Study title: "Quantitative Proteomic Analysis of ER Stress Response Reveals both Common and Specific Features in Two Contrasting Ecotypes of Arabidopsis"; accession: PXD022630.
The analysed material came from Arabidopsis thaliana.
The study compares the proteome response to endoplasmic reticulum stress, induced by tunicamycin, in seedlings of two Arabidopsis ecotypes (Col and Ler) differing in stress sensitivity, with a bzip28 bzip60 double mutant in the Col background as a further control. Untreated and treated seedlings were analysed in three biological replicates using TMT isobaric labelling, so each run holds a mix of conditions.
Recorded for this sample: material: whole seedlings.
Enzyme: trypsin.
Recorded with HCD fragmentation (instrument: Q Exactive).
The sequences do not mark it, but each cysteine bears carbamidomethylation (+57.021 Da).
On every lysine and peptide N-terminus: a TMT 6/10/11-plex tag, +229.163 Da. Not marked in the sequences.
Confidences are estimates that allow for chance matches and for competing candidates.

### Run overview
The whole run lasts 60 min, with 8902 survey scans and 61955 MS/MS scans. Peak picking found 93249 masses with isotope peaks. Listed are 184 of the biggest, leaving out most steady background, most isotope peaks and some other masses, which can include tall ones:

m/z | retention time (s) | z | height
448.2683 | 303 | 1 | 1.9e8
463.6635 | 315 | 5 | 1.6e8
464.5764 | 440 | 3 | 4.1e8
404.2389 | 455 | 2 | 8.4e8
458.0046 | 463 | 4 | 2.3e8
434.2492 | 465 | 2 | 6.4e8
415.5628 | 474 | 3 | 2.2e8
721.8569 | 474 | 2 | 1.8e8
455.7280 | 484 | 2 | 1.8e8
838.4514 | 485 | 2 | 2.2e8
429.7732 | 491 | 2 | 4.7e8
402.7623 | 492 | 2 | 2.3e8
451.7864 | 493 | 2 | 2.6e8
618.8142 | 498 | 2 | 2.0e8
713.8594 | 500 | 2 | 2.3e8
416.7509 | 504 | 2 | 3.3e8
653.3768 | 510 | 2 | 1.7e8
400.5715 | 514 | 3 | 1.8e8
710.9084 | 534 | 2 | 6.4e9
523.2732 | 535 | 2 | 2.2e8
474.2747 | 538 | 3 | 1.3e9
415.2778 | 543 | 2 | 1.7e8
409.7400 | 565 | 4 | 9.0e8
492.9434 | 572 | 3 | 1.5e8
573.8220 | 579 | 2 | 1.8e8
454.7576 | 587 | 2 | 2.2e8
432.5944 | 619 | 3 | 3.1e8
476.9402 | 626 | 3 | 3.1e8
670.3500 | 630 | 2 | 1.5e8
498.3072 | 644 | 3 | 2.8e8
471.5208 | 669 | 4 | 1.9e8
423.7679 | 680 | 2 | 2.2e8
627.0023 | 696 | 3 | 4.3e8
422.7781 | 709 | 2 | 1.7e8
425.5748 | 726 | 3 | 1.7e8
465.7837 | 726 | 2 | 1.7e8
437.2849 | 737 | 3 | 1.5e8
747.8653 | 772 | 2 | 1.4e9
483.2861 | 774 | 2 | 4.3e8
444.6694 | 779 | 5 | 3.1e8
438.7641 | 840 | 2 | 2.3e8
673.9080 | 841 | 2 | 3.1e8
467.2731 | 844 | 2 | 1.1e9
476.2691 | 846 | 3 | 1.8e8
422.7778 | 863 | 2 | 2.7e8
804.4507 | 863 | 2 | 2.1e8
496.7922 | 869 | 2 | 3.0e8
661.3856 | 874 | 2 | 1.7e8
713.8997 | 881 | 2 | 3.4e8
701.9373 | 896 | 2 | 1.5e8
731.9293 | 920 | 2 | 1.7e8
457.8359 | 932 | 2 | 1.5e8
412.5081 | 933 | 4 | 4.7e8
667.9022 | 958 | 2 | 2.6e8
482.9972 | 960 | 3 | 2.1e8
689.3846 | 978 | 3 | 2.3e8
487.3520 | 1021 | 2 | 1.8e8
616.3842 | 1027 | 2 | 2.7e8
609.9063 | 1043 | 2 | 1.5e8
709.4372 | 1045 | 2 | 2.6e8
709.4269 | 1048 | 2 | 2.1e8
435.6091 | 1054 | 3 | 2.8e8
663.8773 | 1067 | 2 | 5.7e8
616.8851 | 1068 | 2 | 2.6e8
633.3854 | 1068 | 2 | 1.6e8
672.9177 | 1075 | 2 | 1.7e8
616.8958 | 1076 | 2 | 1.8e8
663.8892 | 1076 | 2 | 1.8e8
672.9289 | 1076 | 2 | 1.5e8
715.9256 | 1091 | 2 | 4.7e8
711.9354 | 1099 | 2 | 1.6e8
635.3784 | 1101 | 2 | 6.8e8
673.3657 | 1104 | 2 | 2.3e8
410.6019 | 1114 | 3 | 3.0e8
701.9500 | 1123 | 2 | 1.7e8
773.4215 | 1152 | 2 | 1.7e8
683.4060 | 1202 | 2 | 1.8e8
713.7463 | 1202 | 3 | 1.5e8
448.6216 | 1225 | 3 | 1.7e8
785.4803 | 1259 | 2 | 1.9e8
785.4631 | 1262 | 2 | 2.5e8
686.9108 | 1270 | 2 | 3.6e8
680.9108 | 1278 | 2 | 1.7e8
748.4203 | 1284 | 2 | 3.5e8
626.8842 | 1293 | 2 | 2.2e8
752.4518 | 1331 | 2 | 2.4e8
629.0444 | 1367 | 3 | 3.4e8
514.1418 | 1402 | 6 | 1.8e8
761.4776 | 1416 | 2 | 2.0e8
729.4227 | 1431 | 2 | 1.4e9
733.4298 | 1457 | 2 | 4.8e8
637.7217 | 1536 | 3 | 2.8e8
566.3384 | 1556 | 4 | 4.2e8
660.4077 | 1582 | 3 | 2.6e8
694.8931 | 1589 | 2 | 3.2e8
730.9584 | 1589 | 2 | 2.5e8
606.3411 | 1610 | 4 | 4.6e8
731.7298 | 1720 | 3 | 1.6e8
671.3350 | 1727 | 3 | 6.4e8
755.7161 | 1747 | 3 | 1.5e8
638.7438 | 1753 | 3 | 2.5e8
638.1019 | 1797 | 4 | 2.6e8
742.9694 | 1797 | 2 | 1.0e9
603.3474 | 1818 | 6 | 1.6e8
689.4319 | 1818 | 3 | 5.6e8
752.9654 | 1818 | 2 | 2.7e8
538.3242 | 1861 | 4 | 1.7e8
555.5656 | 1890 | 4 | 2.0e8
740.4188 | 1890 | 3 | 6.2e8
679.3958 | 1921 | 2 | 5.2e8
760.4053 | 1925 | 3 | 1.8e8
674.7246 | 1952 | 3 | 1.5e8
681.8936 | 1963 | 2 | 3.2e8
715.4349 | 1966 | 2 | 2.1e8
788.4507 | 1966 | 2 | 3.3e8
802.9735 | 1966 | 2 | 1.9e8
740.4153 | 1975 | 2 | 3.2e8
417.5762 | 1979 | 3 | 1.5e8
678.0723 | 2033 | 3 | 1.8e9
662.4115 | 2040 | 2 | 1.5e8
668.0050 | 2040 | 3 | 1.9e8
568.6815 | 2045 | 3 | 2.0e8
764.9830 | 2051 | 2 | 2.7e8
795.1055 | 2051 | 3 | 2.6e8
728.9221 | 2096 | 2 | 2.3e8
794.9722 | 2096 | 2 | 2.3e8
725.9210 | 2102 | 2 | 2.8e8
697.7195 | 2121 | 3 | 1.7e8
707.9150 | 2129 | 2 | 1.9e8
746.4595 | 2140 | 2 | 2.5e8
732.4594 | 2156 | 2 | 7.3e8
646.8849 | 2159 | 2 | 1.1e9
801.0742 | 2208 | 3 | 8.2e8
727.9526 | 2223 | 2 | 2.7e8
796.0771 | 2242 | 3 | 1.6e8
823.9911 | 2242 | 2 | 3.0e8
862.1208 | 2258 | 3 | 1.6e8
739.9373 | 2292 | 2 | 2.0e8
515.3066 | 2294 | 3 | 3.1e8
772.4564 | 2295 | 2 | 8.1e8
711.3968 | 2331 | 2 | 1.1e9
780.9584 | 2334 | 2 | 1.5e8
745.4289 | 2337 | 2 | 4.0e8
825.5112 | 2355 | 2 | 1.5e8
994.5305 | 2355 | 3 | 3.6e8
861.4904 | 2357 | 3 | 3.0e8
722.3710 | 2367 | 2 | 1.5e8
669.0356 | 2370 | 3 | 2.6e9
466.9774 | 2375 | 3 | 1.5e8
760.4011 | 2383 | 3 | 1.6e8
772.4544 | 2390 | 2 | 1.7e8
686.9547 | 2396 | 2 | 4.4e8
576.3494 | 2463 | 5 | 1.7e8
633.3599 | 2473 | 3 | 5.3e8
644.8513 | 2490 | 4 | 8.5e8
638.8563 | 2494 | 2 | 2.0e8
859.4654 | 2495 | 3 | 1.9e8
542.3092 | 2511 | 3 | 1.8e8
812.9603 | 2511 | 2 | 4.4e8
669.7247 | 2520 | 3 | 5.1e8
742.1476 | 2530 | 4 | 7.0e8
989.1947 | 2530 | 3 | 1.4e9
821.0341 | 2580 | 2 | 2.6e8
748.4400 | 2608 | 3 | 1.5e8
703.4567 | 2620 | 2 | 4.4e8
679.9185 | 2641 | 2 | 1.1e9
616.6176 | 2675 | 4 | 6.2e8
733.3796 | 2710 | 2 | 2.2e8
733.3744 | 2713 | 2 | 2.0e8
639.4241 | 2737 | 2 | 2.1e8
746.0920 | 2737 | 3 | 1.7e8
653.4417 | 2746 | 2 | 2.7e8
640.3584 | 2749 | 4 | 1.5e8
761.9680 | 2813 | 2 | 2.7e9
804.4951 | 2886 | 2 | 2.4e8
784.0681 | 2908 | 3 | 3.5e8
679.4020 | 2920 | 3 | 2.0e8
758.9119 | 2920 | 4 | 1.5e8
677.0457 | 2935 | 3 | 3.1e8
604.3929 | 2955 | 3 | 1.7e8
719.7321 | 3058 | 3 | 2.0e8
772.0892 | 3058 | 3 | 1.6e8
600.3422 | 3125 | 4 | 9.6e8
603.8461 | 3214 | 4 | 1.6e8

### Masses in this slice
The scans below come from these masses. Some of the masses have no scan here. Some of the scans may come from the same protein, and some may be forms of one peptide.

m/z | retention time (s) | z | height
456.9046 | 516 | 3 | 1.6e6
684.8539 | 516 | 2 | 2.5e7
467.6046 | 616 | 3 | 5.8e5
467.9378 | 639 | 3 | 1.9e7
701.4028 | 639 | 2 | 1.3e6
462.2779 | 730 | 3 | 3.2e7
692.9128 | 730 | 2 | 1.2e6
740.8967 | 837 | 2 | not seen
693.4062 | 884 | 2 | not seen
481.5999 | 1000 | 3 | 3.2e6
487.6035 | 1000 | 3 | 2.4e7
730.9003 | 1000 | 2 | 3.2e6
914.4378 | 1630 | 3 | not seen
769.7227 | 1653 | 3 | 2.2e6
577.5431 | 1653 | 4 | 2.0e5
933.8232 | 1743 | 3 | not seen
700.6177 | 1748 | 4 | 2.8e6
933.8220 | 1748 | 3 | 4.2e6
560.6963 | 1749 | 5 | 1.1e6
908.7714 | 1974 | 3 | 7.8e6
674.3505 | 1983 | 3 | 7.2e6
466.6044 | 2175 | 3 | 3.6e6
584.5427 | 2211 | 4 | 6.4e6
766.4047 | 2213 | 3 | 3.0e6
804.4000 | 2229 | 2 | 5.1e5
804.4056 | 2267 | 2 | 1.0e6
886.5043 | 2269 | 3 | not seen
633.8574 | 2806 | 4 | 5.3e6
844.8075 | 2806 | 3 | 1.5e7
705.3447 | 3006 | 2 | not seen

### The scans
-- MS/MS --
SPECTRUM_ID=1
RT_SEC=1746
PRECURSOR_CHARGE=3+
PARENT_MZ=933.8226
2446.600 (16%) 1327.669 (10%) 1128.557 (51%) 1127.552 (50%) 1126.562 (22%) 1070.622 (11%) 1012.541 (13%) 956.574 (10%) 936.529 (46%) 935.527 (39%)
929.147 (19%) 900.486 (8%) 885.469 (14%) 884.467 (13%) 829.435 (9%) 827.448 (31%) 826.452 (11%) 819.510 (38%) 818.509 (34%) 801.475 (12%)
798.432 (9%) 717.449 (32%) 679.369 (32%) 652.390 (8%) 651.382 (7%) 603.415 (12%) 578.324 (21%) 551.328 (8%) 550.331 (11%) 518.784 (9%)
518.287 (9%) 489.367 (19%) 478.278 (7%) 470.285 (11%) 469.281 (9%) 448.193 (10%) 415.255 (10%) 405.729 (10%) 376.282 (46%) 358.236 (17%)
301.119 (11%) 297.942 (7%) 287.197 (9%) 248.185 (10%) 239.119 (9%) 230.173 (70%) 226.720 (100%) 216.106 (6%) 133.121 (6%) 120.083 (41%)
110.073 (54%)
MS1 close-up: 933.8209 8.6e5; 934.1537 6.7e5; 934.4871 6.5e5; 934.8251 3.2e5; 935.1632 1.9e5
Peak assignments:
230.17 cleaved tag
110.07 imm(H)
376.28 y1
120.08 imm(F)
818.51 y5
679.37 b5
717.45 y4
1126.56 b9
578.32 b4
489.37 y2
358.24 b2
801.48 y5-NH3
603.42 y3
550.33 a4
826.45 b6
301.12 GQD internal
415.26 b3
448.19 FGQD internal
287.20 b1
469.28 y6-H2O^2
551.33 a4+i
651.38 a5
478.28 y6^2
Peptide: GAGYTFGQDISEQFNHTNNLK [almost certain, 99%]

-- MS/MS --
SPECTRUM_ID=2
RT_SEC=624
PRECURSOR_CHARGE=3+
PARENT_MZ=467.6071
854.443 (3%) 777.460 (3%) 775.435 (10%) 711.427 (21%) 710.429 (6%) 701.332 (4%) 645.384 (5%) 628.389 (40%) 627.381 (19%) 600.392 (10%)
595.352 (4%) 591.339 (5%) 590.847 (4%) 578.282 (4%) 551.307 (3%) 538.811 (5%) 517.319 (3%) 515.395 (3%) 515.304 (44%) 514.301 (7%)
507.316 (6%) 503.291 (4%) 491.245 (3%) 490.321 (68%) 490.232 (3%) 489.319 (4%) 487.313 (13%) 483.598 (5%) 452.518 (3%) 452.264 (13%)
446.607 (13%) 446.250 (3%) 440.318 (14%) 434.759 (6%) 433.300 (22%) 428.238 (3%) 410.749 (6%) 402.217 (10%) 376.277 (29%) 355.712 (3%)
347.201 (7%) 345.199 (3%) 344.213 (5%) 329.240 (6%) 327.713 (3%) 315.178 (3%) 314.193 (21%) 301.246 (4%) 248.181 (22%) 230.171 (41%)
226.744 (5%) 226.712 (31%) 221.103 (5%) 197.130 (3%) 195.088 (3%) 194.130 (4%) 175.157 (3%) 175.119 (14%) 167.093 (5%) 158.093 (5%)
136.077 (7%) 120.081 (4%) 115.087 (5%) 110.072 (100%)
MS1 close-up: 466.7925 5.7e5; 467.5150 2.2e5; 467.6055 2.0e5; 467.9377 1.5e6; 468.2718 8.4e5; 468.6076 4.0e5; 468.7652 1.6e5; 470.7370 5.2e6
Peak assignments:
110.07 imm(H)
490.32 y3
230.17 cleaved tag
376.28 y1
433.30 y2
314.19 y4^2
344.21 b1
Peptide: NGLLM(ox)HGGK [highly likely, 90%]

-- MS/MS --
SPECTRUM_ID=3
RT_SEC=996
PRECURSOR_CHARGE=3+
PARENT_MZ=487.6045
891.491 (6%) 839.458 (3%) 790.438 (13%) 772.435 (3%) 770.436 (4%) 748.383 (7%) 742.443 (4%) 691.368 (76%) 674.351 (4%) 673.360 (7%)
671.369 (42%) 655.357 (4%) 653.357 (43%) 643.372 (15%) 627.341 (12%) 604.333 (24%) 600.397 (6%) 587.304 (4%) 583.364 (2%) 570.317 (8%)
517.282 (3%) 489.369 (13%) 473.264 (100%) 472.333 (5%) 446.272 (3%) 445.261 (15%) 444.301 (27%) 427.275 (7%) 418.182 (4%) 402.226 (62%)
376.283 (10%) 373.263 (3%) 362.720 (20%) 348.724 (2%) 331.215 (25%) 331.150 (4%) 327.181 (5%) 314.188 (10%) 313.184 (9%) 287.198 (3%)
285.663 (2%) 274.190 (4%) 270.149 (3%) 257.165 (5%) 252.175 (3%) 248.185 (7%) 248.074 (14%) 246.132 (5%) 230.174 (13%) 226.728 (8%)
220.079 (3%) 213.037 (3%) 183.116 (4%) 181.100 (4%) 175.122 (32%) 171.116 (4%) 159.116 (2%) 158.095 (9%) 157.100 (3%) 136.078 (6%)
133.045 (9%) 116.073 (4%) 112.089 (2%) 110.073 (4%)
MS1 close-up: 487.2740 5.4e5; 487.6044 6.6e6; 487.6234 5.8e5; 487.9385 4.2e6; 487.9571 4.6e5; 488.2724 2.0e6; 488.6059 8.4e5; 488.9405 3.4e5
Peak assignments:
473.26 b3
691.37 y6
402.23 b2
653.36 b5-H2O
671.37 b5
175.12 y1
444.30 y4
331.22 y3
604.33 y5
643.37 a5
248.07 SC internal
790.44 y7
230.17 cleaved tag
314.19 y3-NH3
158.10 y1-NH3
133.05 imm(C(cam))
570.32 b4
427.28 y4-NH3
673.36 y6-H2O
891.49 y8
257.17 y2-NH3
171.12 LG internal
418.18 SCLG internal
770.44 b6
331.15 CLG internal
742.44 a6
274.19 y2
587.30 y5-NH3
270.15 APT internal
287.20 b1
839.46 b7-H2O
157.10 GV internal
220.08 SC-CO internal
112.09 imm(R-NH3)
Peptide: GDAPTVSCLGVR [almost certain, 99%]

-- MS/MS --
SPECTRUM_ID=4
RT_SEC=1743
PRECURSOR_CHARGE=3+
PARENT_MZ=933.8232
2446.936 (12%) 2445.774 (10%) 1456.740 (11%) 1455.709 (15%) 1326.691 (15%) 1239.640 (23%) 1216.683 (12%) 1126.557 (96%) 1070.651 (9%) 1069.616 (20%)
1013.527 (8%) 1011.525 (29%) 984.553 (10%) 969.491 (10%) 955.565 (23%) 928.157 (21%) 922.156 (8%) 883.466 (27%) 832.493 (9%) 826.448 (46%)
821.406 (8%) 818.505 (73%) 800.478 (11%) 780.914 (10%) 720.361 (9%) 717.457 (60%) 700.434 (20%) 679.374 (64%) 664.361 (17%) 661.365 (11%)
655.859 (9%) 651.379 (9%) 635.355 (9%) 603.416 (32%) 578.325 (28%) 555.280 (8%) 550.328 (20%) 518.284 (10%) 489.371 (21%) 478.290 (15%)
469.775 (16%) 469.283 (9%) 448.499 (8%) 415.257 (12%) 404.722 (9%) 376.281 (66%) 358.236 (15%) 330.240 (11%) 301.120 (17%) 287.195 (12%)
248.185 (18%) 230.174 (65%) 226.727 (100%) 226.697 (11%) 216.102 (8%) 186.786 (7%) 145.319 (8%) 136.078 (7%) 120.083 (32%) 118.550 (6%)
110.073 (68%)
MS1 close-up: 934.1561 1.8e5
The same precursor as scan 1 and at about the same time. The peaks in common include scan 1's b6, b9, y1, y2, y3, y4, y5 and y6^2.
Peak assignments:
1126.56 b9
818.51 y5
110.07 imm(H)
376.28 y1
230.17 cleaved tag
679.37 b5
717.46 y4
826.45 b6
120.08 imm(F)
603.42 y3
1011.53 b8
578.33 b4
883.47 b7
1239.64 b10
955.57 y6
489.37 y2
928.16 prec-NH3^3
1069.62 y7
550.33 a4
700.43 y4-NH3
301.12 GQD internal
664.36 y9-NH3^2
469.78 y6-NH3^2
1326.69 b11
358.24 b2
1455.71 b12
478.29 y6^2
415.26 b3
1216.68 y8
287.20 b1
661.37 b5-H2O
1456.74 y10-NH3
330.24 a2
780.91 y11^2
651.38 a5
469.28 y6-H2O^2
216.10 TN internal
136.08 imm(Y)
Peptide: GAGYTFGQDISEQFNHTNNLK [almost certain, 99%]

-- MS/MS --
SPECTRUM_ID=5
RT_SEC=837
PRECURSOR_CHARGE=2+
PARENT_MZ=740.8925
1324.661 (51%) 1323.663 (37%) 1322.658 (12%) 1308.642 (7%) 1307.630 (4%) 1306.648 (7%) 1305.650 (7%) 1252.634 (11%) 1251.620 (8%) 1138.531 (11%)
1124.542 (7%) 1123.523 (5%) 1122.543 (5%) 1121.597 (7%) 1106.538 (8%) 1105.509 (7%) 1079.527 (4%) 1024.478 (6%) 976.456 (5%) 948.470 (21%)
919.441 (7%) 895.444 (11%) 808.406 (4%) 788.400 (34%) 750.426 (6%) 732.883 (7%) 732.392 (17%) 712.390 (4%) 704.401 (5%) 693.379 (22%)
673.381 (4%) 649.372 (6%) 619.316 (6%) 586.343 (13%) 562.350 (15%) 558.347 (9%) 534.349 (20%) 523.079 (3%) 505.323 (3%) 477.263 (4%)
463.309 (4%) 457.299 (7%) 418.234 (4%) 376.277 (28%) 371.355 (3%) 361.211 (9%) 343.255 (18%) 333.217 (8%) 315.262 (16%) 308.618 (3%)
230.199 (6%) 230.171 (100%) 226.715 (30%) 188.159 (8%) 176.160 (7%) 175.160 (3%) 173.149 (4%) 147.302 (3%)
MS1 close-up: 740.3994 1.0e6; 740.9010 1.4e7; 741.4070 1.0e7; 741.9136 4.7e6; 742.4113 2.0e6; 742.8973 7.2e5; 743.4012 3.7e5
Peak assignments:
230.17 cleaved tag
788.40 b5
376.28 y1
693.38 y4
948.47 a7
343.26 b1
732.39 prec-NH3^2
315.26 a1
562.35 y3
586.34 b3
1138.53 y8
895.44 y6
558.35 a3
732.88 prec-NH3^2+i
457.30 b2
919.44 b6
1105.51 b8
1024.48 y7
976.46 b7
808.41 y5
673.38 b4
505.32 y2
Peptide: LNESDMGEK [highly likely, 90%]

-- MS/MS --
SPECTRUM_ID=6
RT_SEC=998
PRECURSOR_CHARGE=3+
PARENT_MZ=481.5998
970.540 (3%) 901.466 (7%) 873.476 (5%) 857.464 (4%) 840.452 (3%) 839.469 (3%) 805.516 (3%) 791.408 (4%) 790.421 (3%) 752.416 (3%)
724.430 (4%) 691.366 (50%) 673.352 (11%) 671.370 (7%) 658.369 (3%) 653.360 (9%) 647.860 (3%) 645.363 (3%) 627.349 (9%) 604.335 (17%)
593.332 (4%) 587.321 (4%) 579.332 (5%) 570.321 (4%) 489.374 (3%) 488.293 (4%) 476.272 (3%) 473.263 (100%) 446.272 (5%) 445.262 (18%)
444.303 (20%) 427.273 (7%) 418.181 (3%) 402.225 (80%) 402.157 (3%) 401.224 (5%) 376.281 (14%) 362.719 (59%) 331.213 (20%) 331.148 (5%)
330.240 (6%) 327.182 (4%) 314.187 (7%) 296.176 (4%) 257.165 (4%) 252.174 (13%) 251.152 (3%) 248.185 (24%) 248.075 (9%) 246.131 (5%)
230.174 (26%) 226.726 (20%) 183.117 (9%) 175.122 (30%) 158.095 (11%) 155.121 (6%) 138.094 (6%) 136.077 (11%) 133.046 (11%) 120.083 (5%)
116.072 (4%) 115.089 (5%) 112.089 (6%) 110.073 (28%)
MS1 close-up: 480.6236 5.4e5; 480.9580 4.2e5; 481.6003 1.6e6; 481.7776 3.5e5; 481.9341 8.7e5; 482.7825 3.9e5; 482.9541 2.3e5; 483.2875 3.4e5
Relative to scan 3, the neutral mass is about 18.01 Da lighter. Shared peaks include scan 3's b3, b4, y1, y3, y4, y5, y6 and y7. Shifted by that mass: that scan's b5 to 653.36, b6 to 752.42, y8 to 873.48.
Peak assignments:
473.26 b3
402.23 b2
691.37 y6
175.12 y1
230.17 cleaved tag
331.21 y3
444.30 y4
445.26 a3
604.34 y5
673.35 y6-H2O
158.10 y1-NH3
133.05 imm(C(cam))
248.08 SC internal
183.12 T(-h2o)V internal
653.36 b5
314.19 y3-NH3
427.27 y4-NH3
155.12 T(-h2o)V-CO internal
112.09 imm(R-NH3)
873.48 y8
331.15 CLG internal
446.27 a3+i
724.43 a6
587.32 y5-NH3
257.17 y2-NH3
570.32 b4
790.42 y7
839.47 b7
970.54 y9
752.42 b6
418.18 SCLG internal
Peptide: GDAPT(-h2o)VSCLGVR [highly likely, 85%]; or something else [less likely, 15%]

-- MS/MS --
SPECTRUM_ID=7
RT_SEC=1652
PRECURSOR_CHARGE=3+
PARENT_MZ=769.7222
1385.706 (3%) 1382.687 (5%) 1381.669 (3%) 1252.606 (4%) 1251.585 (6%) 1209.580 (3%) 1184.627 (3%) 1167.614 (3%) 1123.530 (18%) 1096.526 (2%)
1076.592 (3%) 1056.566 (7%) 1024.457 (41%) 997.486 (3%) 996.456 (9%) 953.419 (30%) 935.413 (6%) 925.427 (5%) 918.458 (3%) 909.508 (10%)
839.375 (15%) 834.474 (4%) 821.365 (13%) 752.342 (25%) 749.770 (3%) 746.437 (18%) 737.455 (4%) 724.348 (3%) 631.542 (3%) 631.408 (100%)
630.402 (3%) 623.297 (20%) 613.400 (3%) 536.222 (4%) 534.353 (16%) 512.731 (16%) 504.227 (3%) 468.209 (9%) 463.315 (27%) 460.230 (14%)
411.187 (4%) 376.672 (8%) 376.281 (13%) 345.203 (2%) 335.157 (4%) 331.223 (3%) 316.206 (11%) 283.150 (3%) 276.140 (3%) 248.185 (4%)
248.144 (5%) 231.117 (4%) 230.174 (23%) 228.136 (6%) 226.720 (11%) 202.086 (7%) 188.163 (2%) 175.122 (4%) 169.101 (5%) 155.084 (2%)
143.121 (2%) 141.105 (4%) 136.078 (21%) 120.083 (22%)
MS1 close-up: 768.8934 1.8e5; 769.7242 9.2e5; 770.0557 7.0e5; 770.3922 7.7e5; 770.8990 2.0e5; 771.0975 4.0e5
Peak assignments:
631.41 y4
1024.46 b7
953.42 b6
463.32 y2
752.34 b4
230.17 cleaved tag
120.08 imm(F)
136.08 imm(Y)
623.30 b3
746.44 y5
1123.53 b8
534.35 y3
839.38 b5
460.23 b2
376.28 y1
821.37 b5-H2O
316.21 y4^2
909.51 y6
996.46 a7
1056.57 y7
202.09 SN internal
1251.59 b9
228.14 VQ internal
935.41 b6-H2O
169.10 PA internal
925.43 a6
248.14 QF-CO internal
141.11 PA-CO internal
1252.61 b9+i
613.40 y4-H2O
276.14 QF internal
1167.61 y8-NH3
1184.63 y8
724.35 a4
345.20 b1
Peptide: DDYESNAVQFYDPASK [almost certain, 99%]

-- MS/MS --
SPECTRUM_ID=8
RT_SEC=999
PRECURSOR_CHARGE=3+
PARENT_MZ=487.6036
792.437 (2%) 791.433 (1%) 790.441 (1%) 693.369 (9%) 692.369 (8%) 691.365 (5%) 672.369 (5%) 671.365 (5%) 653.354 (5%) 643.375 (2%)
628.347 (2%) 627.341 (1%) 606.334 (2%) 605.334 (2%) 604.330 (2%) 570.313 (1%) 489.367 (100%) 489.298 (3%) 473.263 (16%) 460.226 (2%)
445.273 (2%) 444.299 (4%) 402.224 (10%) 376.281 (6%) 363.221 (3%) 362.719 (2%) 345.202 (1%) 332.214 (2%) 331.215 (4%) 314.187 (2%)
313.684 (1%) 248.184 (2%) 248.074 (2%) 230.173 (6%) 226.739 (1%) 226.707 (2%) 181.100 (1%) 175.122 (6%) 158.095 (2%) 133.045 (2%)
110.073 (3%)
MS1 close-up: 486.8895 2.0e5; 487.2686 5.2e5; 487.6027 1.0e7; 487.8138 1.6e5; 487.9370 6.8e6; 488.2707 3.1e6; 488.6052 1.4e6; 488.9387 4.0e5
The same precursor as scan 3 and at about the same time. The peaks in common include that scan's b4, b5, y1, y3, y4, y5, y6 and y7.
Peak assignments:
473.26 b3
402.22 b2
230.17 cleaved tag
175.12 y1
691.37 y6
653.35 b5-H2O
671.37 b5
331.22 y3
444.30 y4
158.10 y1-NH3
332.21 y3+i
604.33 y5
643.38 a5
314.19 y3-NH3
460.23 VSCL internal
133.05 imm(C(cam))
570.31 b4
790.44 y7
Peptide: GDAPTVSCLGVR [almost certain, 99%]

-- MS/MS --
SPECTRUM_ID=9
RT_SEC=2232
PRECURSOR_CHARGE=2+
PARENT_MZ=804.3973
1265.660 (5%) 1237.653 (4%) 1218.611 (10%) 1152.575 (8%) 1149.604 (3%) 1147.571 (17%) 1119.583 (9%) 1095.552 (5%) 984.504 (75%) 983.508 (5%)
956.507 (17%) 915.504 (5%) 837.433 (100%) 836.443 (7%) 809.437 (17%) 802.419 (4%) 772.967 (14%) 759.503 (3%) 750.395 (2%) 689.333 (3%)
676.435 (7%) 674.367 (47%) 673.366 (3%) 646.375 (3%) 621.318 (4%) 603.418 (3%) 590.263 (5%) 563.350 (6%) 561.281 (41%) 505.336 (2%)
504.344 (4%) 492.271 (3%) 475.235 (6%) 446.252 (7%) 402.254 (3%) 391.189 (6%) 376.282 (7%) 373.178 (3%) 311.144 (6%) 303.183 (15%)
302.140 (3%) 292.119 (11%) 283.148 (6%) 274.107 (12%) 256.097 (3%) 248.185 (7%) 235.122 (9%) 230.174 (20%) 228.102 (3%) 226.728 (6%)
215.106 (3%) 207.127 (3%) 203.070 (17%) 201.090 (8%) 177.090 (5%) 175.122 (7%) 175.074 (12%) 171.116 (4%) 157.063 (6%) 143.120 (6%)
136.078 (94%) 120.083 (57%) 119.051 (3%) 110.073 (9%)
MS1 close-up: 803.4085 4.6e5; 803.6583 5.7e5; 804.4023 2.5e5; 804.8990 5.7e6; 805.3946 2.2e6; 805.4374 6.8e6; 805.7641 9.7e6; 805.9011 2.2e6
Peak assignments:
837.43 b5
136.08 imm(Y)
984.50 b6
120.08 imm(F)
674.37 b4
561.28 b3
230.17 cleaved tag
1147.57 b7
809.44 a5
956.51 a6
274.11 y3-NH3
1218.61 b8
1119.58 a7
446.25 b2
143.12 AV-CO internal
283.15 YF-CO internal
311.14 YF internal
177.09 y2
171.12 AV internal
646.38 a4
373.18 y4-NH3
Peptide: TDDLYFYAVNSA [almost certain, 99%]

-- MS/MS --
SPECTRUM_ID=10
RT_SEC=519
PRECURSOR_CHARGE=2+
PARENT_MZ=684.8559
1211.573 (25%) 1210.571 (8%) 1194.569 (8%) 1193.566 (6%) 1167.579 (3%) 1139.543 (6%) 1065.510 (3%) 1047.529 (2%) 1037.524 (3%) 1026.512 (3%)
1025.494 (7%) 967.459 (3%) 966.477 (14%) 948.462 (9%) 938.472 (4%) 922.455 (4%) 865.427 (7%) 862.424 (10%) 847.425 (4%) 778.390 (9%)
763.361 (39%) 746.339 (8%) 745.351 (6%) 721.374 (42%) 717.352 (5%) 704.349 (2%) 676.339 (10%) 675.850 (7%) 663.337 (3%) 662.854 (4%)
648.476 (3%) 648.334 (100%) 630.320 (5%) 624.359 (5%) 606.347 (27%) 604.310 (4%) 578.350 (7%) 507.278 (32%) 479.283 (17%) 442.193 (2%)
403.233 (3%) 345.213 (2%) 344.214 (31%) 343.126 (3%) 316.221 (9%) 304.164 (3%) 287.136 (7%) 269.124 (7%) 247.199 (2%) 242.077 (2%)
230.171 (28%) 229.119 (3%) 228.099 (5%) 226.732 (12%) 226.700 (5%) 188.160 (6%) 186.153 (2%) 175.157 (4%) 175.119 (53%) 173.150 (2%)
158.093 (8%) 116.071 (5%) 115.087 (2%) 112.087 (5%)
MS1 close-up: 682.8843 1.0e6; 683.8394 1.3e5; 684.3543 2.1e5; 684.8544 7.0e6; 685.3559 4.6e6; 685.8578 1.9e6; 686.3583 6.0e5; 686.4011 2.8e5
Peak assignments:
648.33 y6
175.12 y1
721.37 b4
763.36 y7
507.28 b2
344.21 b1
230.17 cleaved tag
606.35 b3
479.28 a2
966.48 b7
676.34 prec-NH3^2
862.42 y8
316.22 a1
948.46 b7-H2O
778.39 b5
746.34 y7-NH3
158.09 y1-NH3
287.14 y2-NH3
1025.49 y9
865.43 b6
675.85 prec-H2O^2
578.35 a3
745.35 y7-H2O
630.32 y6-H2O
112.09 imm(R-NH3)
847.43 b6-H2O
938.47 a7
403.23 y3
229.12 VE internal
304.16 y2
1026.51 y9+i
345.21 b1+i
704.35 b4-NH3
1047.53 b8-H2O
Peptide: NYVN(deam)GSTVER [almost certain, 99%]

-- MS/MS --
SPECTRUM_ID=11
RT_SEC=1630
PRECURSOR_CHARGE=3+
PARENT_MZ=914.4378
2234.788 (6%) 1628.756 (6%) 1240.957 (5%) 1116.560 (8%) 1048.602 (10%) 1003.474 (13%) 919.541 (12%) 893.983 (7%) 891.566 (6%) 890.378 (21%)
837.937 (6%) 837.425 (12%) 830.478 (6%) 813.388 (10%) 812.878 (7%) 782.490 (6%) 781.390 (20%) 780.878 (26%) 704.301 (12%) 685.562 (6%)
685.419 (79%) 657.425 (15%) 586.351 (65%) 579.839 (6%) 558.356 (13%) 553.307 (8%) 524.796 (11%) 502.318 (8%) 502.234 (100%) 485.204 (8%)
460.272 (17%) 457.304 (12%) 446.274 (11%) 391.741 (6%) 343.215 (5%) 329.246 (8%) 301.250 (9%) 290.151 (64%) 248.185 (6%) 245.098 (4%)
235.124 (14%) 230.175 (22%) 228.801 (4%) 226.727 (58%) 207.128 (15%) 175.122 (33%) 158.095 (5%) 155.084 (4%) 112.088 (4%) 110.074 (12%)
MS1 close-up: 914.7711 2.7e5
Peak assignments:
502.23 y4
685.42 b4
586.35 b3
290.15 y2
175.12 y1
230.18 cleaved tag
890.38 y7
460.27 b6^2
207.13 PH-CO internal
657.43 a4
235.12 PH internal
1003.47 y8
558.36 a3
704.30 y6
919.54 b6
110.07 imm(H)
457.30 b2
524.80 b7^2
813.39 b12^2+i
1048.60 b7
301.25 a1
1116.56 y9
329.25 b1
485.20 y4-NH3
553.31 b8^2
812.88 b12^2
782.49 b5
158.10 y1-NH3
112.09 imm(R-NH3)
155.08 GP internal
245.10 PM(ox) internal
Peptide: VQEVPHEGPM(ox)CDLLWSDPDDR as its M+1 isotope [almost certain, 99%]

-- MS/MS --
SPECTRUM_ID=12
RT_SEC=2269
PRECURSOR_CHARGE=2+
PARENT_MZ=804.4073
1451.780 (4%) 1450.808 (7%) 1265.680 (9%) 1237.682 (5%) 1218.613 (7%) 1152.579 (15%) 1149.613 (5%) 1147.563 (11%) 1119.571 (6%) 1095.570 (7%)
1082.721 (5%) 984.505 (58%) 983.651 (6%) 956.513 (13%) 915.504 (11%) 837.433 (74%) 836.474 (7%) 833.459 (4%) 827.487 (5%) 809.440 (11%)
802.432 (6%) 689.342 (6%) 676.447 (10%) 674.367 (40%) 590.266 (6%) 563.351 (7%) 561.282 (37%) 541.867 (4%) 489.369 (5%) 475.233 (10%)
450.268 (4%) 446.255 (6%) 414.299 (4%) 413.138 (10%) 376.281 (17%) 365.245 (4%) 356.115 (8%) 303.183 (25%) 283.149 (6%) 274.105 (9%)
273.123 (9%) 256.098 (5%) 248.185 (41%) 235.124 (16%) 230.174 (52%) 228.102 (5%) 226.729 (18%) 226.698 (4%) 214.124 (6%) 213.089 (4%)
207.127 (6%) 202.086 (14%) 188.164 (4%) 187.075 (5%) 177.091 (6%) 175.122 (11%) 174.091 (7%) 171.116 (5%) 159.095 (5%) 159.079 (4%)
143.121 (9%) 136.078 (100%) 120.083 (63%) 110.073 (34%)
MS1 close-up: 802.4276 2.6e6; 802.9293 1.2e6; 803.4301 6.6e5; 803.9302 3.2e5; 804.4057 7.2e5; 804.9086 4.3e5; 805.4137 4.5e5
The same precursor as scan 9. Shared peaks include that scan's b2, b3, b4, b5, b6, b7, b8 and y2.
Peak assignments:
136.08 imm(Y)
837.43 b5
120.08 imm(F)
984.51 b6
230.17 cleaved tag
674.37 b4
561.28 b3
202.09 NS internal
956.51 a6
809.44 a5
1147.56 b7
273.12 y3-H2O
143.12 AV-CO internal
274.11 y3-NH3
1218.61 b8
174.09 NS-CO internal
1119.57 a7
177.09 y2
446.26 b2
214.12 VN internal
171.12 AV internal
159.08 y2-H2O
Peptide: TDDLYFYAVNSA [almost certain, 99%]

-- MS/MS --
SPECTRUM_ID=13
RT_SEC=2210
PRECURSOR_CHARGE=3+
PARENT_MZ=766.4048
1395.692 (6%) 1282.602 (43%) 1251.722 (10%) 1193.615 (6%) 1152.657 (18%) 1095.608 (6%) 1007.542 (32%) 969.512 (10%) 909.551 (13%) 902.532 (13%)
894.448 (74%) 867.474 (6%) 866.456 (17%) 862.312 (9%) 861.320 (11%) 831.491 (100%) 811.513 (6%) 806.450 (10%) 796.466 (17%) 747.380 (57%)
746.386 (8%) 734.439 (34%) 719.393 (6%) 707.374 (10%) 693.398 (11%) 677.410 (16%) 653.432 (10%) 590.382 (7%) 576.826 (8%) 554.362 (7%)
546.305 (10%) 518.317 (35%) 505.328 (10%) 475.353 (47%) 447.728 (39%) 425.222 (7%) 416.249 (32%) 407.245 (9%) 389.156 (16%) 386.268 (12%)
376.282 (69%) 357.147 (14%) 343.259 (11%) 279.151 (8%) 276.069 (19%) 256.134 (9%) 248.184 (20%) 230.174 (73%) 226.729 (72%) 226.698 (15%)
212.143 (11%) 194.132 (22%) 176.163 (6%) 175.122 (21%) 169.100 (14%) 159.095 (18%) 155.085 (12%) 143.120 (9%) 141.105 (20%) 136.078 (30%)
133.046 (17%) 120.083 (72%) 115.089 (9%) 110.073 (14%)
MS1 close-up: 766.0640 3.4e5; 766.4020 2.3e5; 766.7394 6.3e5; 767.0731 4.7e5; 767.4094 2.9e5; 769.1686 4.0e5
Peak assignments:
831.49 y6
894.45 b6
230.17 cleaved tag
120.08 imm(F)
376.28 y1
747.38 b5
475.35 y2
1282.60 b9
734.44 y5
1007.54 b7
416.25 y6^2
141.11 AP-CO internal
276.07 CD internal
866.46 a6
133.05 imm(C(cam))
677.41 y4
389.16 LCD internal
357.15 PGSD internal
169.10 AP internal
902.53 y7
386.27 b2
155.09 PG internal
546.31 b3
407.25 y6-H2O^2
590.38 y3
719.39 a5
1395.69 b10
Peptide: GVCSNFLCDLAPGSDVK [almost certain, 99%]

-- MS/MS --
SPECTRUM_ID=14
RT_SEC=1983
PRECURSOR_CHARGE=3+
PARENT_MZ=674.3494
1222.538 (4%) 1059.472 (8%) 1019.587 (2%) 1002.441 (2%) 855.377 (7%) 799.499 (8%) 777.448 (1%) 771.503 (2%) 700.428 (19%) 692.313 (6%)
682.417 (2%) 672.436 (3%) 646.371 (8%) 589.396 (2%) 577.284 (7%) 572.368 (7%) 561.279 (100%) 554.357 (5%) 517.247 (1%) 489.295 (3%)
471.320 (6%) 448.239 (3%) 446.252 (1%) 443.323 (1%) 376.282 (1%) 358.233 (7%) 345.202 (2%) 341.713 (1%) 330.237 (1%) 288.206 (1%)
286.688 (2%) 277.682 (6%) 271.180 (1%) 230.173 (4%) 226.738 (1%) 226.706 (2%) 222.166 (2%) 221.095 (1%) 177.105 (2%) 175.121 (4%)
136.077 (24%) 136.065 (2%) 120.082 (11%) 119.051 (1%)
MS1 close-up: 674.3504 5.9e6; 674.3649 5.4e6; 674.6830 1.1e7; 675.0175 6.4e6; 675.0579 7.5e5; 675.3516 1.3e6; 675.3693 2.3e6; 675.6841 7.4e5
Peak assignments:
136.08 imm(Y)
700.43 b4
120.08 imm(F)
1059.47 y8
799.50 b5
855.38 y6
358.23 b1
572.37 b3
577.28 y4
692.31 y5
471.32 b2
554.36 b3-H2O
175.12 y1
230.17 cleaved tag
1222.54 y9
672.44 a4
448.24 y3
682.42 b4-H2O
1002.44 y7
1019.59 b7
771.50 a5
221.10 YG internal
288.21 y2
443.32 a2
271.18 y2-NH3
330.24 a1
Peptide: QITQVYGFYDECLR [almost certain, 99%]

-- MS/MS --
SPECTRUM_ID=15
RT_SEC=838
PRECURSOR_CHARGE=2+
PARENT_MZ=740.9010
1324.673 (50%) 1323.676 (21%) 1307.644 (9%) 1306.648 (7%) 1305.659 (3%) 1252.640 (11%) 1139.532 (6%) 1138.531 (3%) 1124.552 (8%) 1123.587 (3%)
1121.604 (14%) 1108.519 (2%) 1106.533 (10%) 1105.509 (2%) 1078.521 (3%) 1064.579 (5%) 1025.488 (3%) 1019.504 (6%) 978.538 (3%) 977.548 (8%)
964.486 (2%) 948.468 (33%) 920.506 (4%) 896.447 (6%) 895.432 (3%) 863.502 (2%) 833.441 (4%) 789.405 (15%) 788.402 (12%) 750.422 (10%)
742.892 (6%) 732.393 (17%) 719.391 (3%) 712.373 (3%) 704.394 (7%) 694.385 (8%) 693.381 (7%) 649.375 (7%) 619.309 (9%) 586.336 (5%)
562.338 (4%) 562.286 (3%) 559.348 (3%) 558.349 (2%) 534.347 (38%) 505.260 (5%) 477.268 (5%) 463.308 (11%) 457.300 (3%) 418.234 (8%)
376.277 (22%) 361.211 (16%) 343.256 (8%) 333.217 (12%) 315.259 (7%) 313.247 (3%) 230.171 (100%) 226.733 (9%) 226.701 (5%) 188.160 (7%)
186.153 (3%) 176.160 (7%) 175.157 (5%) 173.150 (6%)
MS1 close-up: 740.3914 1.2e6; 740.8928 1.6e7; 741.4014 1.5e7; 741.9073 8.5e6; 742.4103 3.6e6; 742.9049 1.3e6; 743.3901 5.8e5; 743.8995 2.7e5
Same precursor as scan 5 and at about the same time. Recurring here: that scan's b3, b5, b8, y1, y3, y4, y6 and y8.
Peak assignments:
230.17 cleaved tag
376.28 y1
788.40 b5
343.26 b1
693.38 y4
315.26 a1
586.34 b3
562.34 y3
457.30 b2
1138.53 y8
895.43 y6
1105.51 b8
558.35 a3
Peptide: LNESDMGEK [almost certain, 99%]

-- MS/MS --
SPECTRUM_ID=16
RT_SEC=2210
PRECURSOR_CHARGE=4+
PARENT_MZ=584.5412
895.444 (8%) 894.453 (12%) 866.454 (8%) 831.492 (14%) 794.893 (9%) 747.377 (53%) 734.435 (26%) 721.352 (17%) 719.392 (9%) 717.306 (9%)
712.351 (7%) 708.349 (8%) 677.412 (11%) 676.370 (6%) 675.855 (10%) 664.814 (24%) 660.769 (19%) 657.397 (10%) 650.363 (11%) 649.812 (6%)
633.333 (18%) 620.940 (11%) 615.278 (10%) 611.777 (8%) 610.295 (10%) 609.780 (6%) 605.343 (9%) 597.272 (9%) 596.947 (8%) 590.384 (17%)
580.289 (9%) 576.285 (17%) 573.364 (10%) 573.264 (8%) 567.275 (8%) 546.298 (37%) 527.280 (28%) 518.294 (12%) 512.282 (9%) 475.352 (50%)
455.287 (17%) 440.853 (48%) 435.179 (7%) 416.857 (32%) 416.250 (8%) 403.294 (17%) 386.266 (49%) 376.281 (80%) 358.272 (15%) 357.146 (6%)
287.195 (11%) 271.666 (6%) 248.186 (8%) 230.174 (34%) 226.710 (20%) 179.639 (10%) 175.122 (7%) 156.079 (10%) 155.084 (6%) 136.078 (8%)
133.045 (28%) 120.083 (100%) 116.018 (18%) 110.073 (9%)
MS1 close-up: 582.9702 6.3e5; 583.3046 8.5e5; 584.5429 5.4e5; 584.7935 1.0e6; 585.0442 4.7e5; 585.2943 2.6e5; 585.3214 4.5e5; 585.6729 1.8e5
Compared with scan 13, this peptide measures about 37.94 Da heavier. The peaks in common include that scan's b6, y1, y2, y3, y4, y5, y6 and y6^2.
Peak assignments:
120.08 imm(F)
376.28 y1
747.38 b5
475.35 y2
386.27 b2
546.30 b3
230.17 cleaved tag
133.05 imm(C(cam))
734.44 y5
664.81 y10^2
633.33 b4
590.38 y3
576.29 y9-NH3^2
721.35 y11^2
358.27 a2
831.49 y6
894.45 b6
287.20 b1
677.41 y4
719.39 a5
794.89 y12^2
605.34 a4
580.29 prec-NH3^4
416.25 y6^2
866.45 a6
895.44 b6+i
712.35 y11-H2O^2
357.15 PGSD internal
155.08 PG internal
Peptide: GVCSNFLCDLAPGSDVK with a calcium ion in place of two protons (+37.947 Da); the site is not settled [highly likely, 90%]

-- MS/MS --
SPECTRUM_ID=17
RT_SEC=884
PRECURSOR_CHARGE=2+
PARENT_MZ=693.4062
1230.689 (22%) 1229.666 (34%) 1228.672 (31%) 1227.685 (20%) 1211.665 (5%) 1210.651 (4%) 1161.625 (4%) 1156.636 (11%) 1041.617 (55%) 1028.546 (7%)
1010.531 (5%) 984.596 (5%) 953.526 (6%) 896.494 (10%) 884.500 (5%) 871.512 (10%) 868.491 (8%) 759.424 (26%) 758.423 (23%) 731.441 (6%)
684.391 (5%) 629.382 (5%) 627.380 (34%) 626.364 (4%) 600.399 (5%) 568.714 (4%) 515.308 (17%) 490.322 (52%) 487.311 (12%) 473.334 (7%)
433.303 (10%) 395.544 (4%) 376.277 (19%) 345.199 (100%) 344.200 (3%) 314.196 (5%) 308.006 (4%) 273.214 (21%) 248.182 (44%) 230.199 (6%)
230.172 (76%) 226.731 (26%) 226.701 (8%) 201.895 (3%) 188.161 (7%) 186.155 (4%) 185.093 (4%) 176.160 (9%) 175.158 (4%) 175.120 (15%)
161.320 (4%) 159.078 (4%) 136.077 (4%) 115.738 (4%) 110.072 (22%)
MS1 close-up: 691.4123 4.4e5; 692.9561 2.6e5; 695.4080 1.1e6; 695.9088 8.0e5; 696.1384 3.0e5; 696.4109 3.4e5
Relative to scan 2, the neutral mass is about 15.00 Da lighter. Shared peaks include that scan's y1, y2, y3 and y4^2.
Peak assignments:
345.20 b1
230.17 cleaved tag
1041.62 y8
490.32 y3
627.38 y4
759.42 b5
758.42 y5
110.07 imm(H)
376.28 y1
515.31 b3
487.31 a3
896.49 b6
871.51 y6
433.30 y2
868.49 a6
953.53 b7
731.44 a5
684.39 prec-H2O^2
984.60 y7
314.20 y4^2
1010.53 b8
Peptide: N(deam)GLLMHGGK [highly likely, 90%]

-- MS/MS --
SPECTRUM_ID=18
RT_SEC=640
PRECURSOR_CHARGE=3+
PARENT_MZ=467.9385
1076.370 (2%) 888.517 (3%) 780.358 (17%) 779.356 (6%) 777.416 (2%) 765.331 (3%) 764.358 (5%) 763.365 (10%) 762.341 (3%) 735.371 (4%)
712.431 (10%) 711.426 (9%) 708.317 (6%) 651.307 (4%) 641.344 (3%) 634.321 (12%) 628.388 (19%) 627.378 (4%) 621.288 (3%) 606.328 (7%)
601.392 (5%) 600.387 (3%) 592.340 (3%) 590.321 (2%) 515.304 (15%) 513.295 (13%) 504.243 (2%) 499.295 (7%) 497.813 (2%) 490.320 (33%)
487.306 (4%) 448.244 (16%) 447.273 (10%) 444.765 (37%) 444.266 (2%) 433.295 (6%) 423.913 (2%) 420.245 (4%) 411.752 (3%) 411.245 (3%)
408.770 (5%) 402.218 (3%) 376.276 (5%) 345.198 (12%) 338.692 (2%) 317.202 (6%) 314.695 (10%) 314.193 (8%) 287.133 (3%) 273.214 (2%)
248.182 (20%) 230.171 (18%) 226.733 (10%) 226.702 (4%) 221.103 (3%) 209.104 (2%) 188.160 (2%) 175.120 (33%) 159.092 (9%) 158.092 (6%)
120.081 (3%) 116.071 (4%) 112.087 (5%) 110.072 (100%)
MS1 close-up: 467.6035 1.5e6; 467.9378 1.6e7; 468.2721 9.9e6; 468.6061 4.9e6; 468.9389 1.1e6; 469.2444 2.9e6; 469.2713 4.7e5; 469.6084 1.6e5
Compared with scan 2, this peptide measures about 0.99 Da heavier. Shared peaks include scan 2's y1, y2, y3 and y4^2. Moved by the same mass: that scan's b1 to 345.20.
Peak assignments:
110.07 imm(H)
490.32 y3
628.39 b4
230.17 cleaved tag
515.30 b3
345.20 b1
711.43 b5-CH4SO
314.19 y4^2
433.30 y2
317.20 a1
376.28 y1
487.31 a3
627.38 y4
600.39 a4
402.22 b2
Peptide: N(deam)GLLM(ox)HGGK [highly likely, 90%]

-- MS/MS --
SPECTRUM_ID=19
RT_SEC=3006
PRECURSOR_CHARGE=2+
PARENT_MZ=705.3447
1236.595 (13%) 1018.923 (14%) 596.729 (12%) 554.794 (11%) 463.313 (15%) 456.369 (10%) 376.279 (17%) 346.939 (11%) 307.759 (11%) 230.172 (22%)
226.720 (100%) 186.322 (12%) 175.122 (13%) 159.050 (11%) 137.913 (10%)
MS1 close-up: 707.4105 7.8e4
Peak assignments: no ion series assigned
Peptide: unassigned

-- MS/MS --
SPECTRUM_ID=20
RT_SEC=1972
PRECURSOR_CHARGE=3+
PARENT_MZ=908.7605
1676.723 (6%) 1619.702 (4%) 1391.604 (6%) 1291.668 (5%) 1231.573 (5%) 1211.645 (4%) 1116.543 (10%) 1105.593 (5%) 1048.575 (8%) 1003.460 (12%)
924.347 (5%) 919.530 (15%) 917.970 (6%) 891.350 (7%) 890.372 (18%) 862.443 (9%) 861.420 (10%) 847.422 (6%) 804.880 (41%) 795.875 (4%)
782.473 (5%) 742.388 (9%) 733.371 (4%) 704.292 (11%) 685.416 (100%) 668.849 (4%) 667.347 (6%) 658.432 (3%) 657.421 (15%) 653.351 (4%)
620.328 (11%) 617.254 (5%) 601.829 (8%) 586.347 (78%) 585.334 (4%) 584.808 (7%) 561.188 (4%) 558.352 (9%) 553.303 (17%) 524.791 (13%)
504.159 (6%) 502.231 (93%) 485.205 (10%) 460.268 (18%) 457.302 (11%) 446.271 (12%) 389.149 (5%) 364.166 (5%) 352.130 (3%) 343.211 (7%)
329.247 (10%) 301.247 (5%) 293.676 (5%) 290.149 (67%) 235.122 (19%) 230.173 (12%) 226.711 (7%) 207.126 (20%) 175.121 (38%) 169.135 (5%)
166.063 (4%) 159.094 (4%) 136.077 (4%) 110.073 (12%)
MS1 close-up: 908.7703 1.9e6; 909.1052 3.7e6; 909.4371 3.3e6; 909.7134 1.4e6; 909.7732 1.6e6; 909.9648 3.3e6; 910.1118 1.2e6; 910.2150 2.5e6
Peak assignments:
685.42 b4
502.23 y4
586.35 b3
290.15 y2
804.88 b12^2
175.12 y1
207.13 PH-CO internal
235.12 PH internal
890.37 y7
460.27 b6^2
553.30 b8^2
657.42 a4
919.53 b6
524.79 b7^2
110.07 imm(H)
230.17 cleaved tag
1003.46 y8
704.29 y6
457.30 b2
485.21 y4-NH3
861.42 b13^2
1116.54 y9
558.35 a3
601.83 b9^2
1048.58 b7
504.16 PMCD internal
1676.72 y14
667.35 b10^2
1391.60 y11
917.97 b14^2
389.15 CDL internal
301.25 a1
1231.57 y10
364.17 PHE internal
782.47 b5
617.25 y5
1105.59 b8
795.88 b12-H2O^2
159.09 imm(W)
1619.70 y13
658.43 a4+i
Peptide: VQEVPHEGPMCDLLWSDPDDR [highly likely, 90%]

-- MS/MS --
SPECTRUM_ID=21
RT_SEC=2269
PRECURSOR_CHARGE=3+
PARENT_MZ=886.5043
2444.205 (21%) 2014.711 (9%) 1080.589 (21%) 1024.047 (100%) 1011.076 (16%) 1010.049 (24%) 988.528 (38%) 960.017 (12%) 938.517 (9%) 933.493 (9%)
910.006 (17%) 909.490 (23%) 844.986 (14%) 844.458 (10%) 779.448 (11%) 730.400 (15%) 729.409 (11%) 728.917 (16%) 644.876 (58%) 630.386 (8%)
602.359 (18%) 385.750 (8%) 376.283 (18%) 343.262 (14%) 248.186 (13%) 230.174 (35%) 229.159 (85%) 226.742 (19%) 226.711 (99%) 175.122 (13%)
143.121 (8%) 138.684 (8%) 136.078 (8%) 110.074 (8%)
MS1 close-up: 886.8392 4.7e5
Peak assignments:
1024.05 b17^2
229.16 y2
644.88 b9^2
988.53 b16^2
230.17 cleaved tag
909.49 b14^2
1080.59 b18^2
910.01 b14^2+i
728.92 b11^2
730.40 b5
960.02 b15^2
779.45 b12^2
729.41 b11^2+i
Peptide: GDTVQGGSKPATMETGAIVAVPL [almost certain, 99%]

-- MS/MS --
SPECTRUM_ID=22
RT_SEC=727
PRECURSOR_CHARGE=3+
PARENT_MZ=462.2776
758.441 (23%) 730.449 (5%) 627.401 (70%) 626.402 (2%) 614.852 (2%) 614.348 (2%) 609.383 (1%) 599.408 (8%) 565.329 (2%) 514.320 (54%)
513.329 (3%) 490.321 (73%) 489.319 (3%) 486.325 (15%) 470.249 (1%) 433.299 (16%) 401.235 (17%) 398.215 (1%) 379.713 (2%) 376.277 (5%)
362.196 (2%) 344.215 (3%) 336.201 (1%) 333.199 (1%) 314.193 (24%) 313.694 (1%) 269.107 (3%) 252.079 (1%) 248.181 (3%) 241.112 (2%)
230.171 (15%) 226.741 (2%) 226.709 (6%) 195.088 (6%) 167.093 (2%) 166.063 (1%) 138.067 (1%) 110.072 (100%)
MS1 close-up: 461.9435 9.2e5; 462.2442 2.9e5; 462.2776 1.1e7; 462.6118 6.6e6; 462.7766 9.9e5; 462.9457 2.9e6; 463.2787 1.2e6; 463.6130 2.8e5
Relative to scan 17, the neutral mass is about 0.99 Da lighter. Shared peaks include that scan's y1, y2, y3 and y4^2. Shifted by that mass: scan 17's b1 to 344.22, b3 to 514.32, b5 to 758.44.
Peak assignments:
110.07 imm(H)
490.32 y3
627.40 b4
514.32 b3
314.19 y4^2
758.44 b5
401.24 b2
433.30 y2
486.33 a3
230.17 cleaved tag
599.41 a4
195.09 HG internal
376.28 y1
730.45 a5
344.22 b1
269.11 MH internal
167.09 HG-CO internal
241.11 MH-CO internal
379.71 y5^2
Peptide: NGLLMHGGK [highly likely, 90%]

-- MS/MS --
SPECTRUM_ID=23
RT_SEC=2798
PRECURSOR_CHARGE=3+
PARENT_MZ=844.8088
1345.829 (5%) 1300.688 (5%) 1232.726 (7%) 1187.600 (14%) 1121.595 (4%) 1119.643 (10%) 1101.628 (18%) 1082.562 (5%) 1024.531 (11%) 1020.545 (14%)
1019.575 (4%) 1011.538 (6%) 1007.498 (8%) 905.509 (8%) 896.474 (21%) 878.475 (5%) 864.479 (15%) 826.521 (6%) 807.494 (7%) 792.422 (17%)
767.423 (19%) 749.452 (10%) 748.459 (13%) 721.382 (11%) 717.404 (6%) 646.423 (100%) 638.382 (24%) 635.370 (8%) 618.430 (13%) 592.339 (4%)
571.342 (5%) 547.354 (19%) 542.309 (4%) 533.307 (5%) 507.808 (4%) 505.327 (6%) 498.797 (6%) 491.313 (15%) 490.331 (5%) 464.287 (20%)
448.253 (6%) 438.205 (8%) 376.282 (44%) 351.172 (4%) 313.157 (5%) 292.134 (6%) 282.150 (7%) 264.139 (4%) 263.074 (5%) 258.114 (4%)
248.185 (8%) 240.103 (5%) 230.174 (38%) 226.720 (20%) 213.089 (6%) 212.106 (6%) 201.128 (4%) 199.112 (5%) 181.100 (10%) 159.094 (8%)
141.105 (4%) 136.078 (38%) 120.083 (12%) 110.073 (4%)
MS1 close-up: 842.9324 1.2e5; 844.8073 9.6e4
Peak assignments:
646.42 b4
376.28 y1
230.17 cleaved tag
136.08 imm(Y)
638.38 y3
896.47 y5
767.42 y4
547.35 b3
1101.63 b9-H2O
491.31 y2
1187.60 y7
618.43 a4
120.08 imm(F)
1024.53 y6
181.10 PT-H2O internal
1119.64 b9
1007.50 y6-NH3
1232.73 b10
292.13 YQ internal
826.52 b6-H2O
1345.83 b11
199.11 PT internal
1300.69 y8
490.33 b2
240.10 QE-H2O internal
201.13 SL internal
258.11 QE internal
264.14 YQ-CO internal
Peptide: FLGVPTTSSLLYQEEFDK [almost certain, 99%]

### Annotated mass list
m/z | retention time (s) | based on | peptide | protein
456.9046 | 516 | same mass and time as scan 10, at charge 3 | NYVN(deam)GSTVER | Elongation factor P (EF-P) family protein (A0A654F590)
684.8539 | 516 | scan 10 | NYVN(deam)GSTVER | Elongation factor P (EF-P) family protein (A0A654F590)
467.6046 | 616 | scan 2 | NGLLM(ox)HGGK | ESP
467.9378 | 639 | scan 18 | N(deam)GLLM(ox)HGGK | ESP
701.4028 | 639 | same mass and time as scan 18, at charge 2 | N(deam)GLLM(ox)HGGK | ESP
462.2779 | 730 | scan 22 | NGLLMHGGK | ESP
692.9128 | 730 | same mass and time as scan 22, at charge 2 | NGLLMHGGK | ESP
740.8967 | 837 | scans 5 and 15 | LNESDMGEK | Elongation factor P (EF-P) family protein (A0A654F590)
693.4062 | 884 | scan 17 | N(deam)GLLMHGGK | ESP
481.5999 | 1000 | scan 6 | GDAPT(-h2o)VSCLGVR | ESP
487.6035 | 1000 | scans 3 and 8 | GDAPTVSCLGVR | ESP
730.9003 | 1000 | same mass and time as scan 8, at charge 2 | GDAPTVSCLGVR | ESP
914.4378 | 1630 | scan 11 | VQEVPHEGPM(ox)CDLLWSDPDDR as its M+1 isotope | PP2A3 (or a close relative)
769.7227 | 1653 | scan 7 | DDYESNAVQFYDPASK | ESP
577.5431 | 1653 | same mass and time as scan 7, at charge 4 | DDYESNAVQFYDPASK | ESP
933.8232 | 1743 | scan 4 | GAGYTFGQDISEQFNHTNNLK | PP2A3 (or a close relative)
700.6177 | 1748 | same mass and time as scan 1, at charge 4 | GAGYTFGQDISEQFNHTNNLK | PP2A3 (or a close relative)
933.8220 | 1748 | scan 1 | GAGYTFGQDISEQFNHTNNLK | PP2A3 (or a close relative)
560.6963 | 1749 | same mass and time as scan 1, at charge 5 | GAGYTFGQDISEQFNHTNNLK | PP2A3 (or a close relative)
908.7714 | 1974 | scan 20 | VQEVPHEGPMCDLLWSDPDDR | PP2A3 (or a close relative)
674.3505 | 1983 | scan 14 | QITQVYGFYDECLR | PP2A3 (or a close relative)
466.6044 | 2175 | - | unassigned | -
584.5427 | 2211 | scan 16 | GVCSNFLCDLAPGSDVK, carrying a calcium ion in place of two protons (+37.947 Da) at an undetermined site | LFNR2
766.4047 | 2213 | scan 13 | GVCSNFLCDLAPGSDVK | LFNR2
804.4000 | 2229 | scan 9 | TDDLYFYAVNSA | ESP
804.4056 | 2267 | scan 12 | TDDLYFYAVNSA | ESP
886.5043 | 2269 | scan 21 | GDTVQGGSKPATMETGAIVAVPL | Elongation factor P (EF-P) family protein (A0A654F590)
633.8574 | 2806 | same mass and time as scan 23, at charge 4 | FLGVPTTSSLLYQEEFDK | LFNR2
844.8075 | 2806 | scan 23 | FLGVPTTSSLLYQEEFDK | LFNR2
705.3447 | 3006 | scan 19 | unassigned | -

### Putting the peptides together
- Scans 1, 4, 11, 14 and 20: 3 peptides of Serine/threonine-protein phosphatase PP2A-3 catalytic subunit (PP2A3, Q07100). These scans cover residues 126-139, 190-210 and 219-239 of its 313 residues. Each could also come from a close relative.
- Scans 2, 3, 6, 7, 8, 9, 12, 17, 18 and 22: 4 peptides of N-(sulfonatooxy)alkenimidothioic acid sulfate-lyase (epithionitrile-forming) (ESP, Q8RY71). These scans cover residues 69-80, 212-227, 315-323 and 330-341 of its 341 residues.
- Scans 5, 10, 15 and 21: 3 peptides of Elongation factor P (EF-P) family protein (At3g08740, A0A654F590). These scans cover residues 94-103, 144-152 and 193-215 of its 236 residues.
- Scans 13, 16 and 23: 2 peptides of Ferredoxin--NADP reductase, leaf isozyme 2, chloroplastic (LFNR2, Q8W493). These scans cover residues 185-201 and 256-273 of its 369 residues.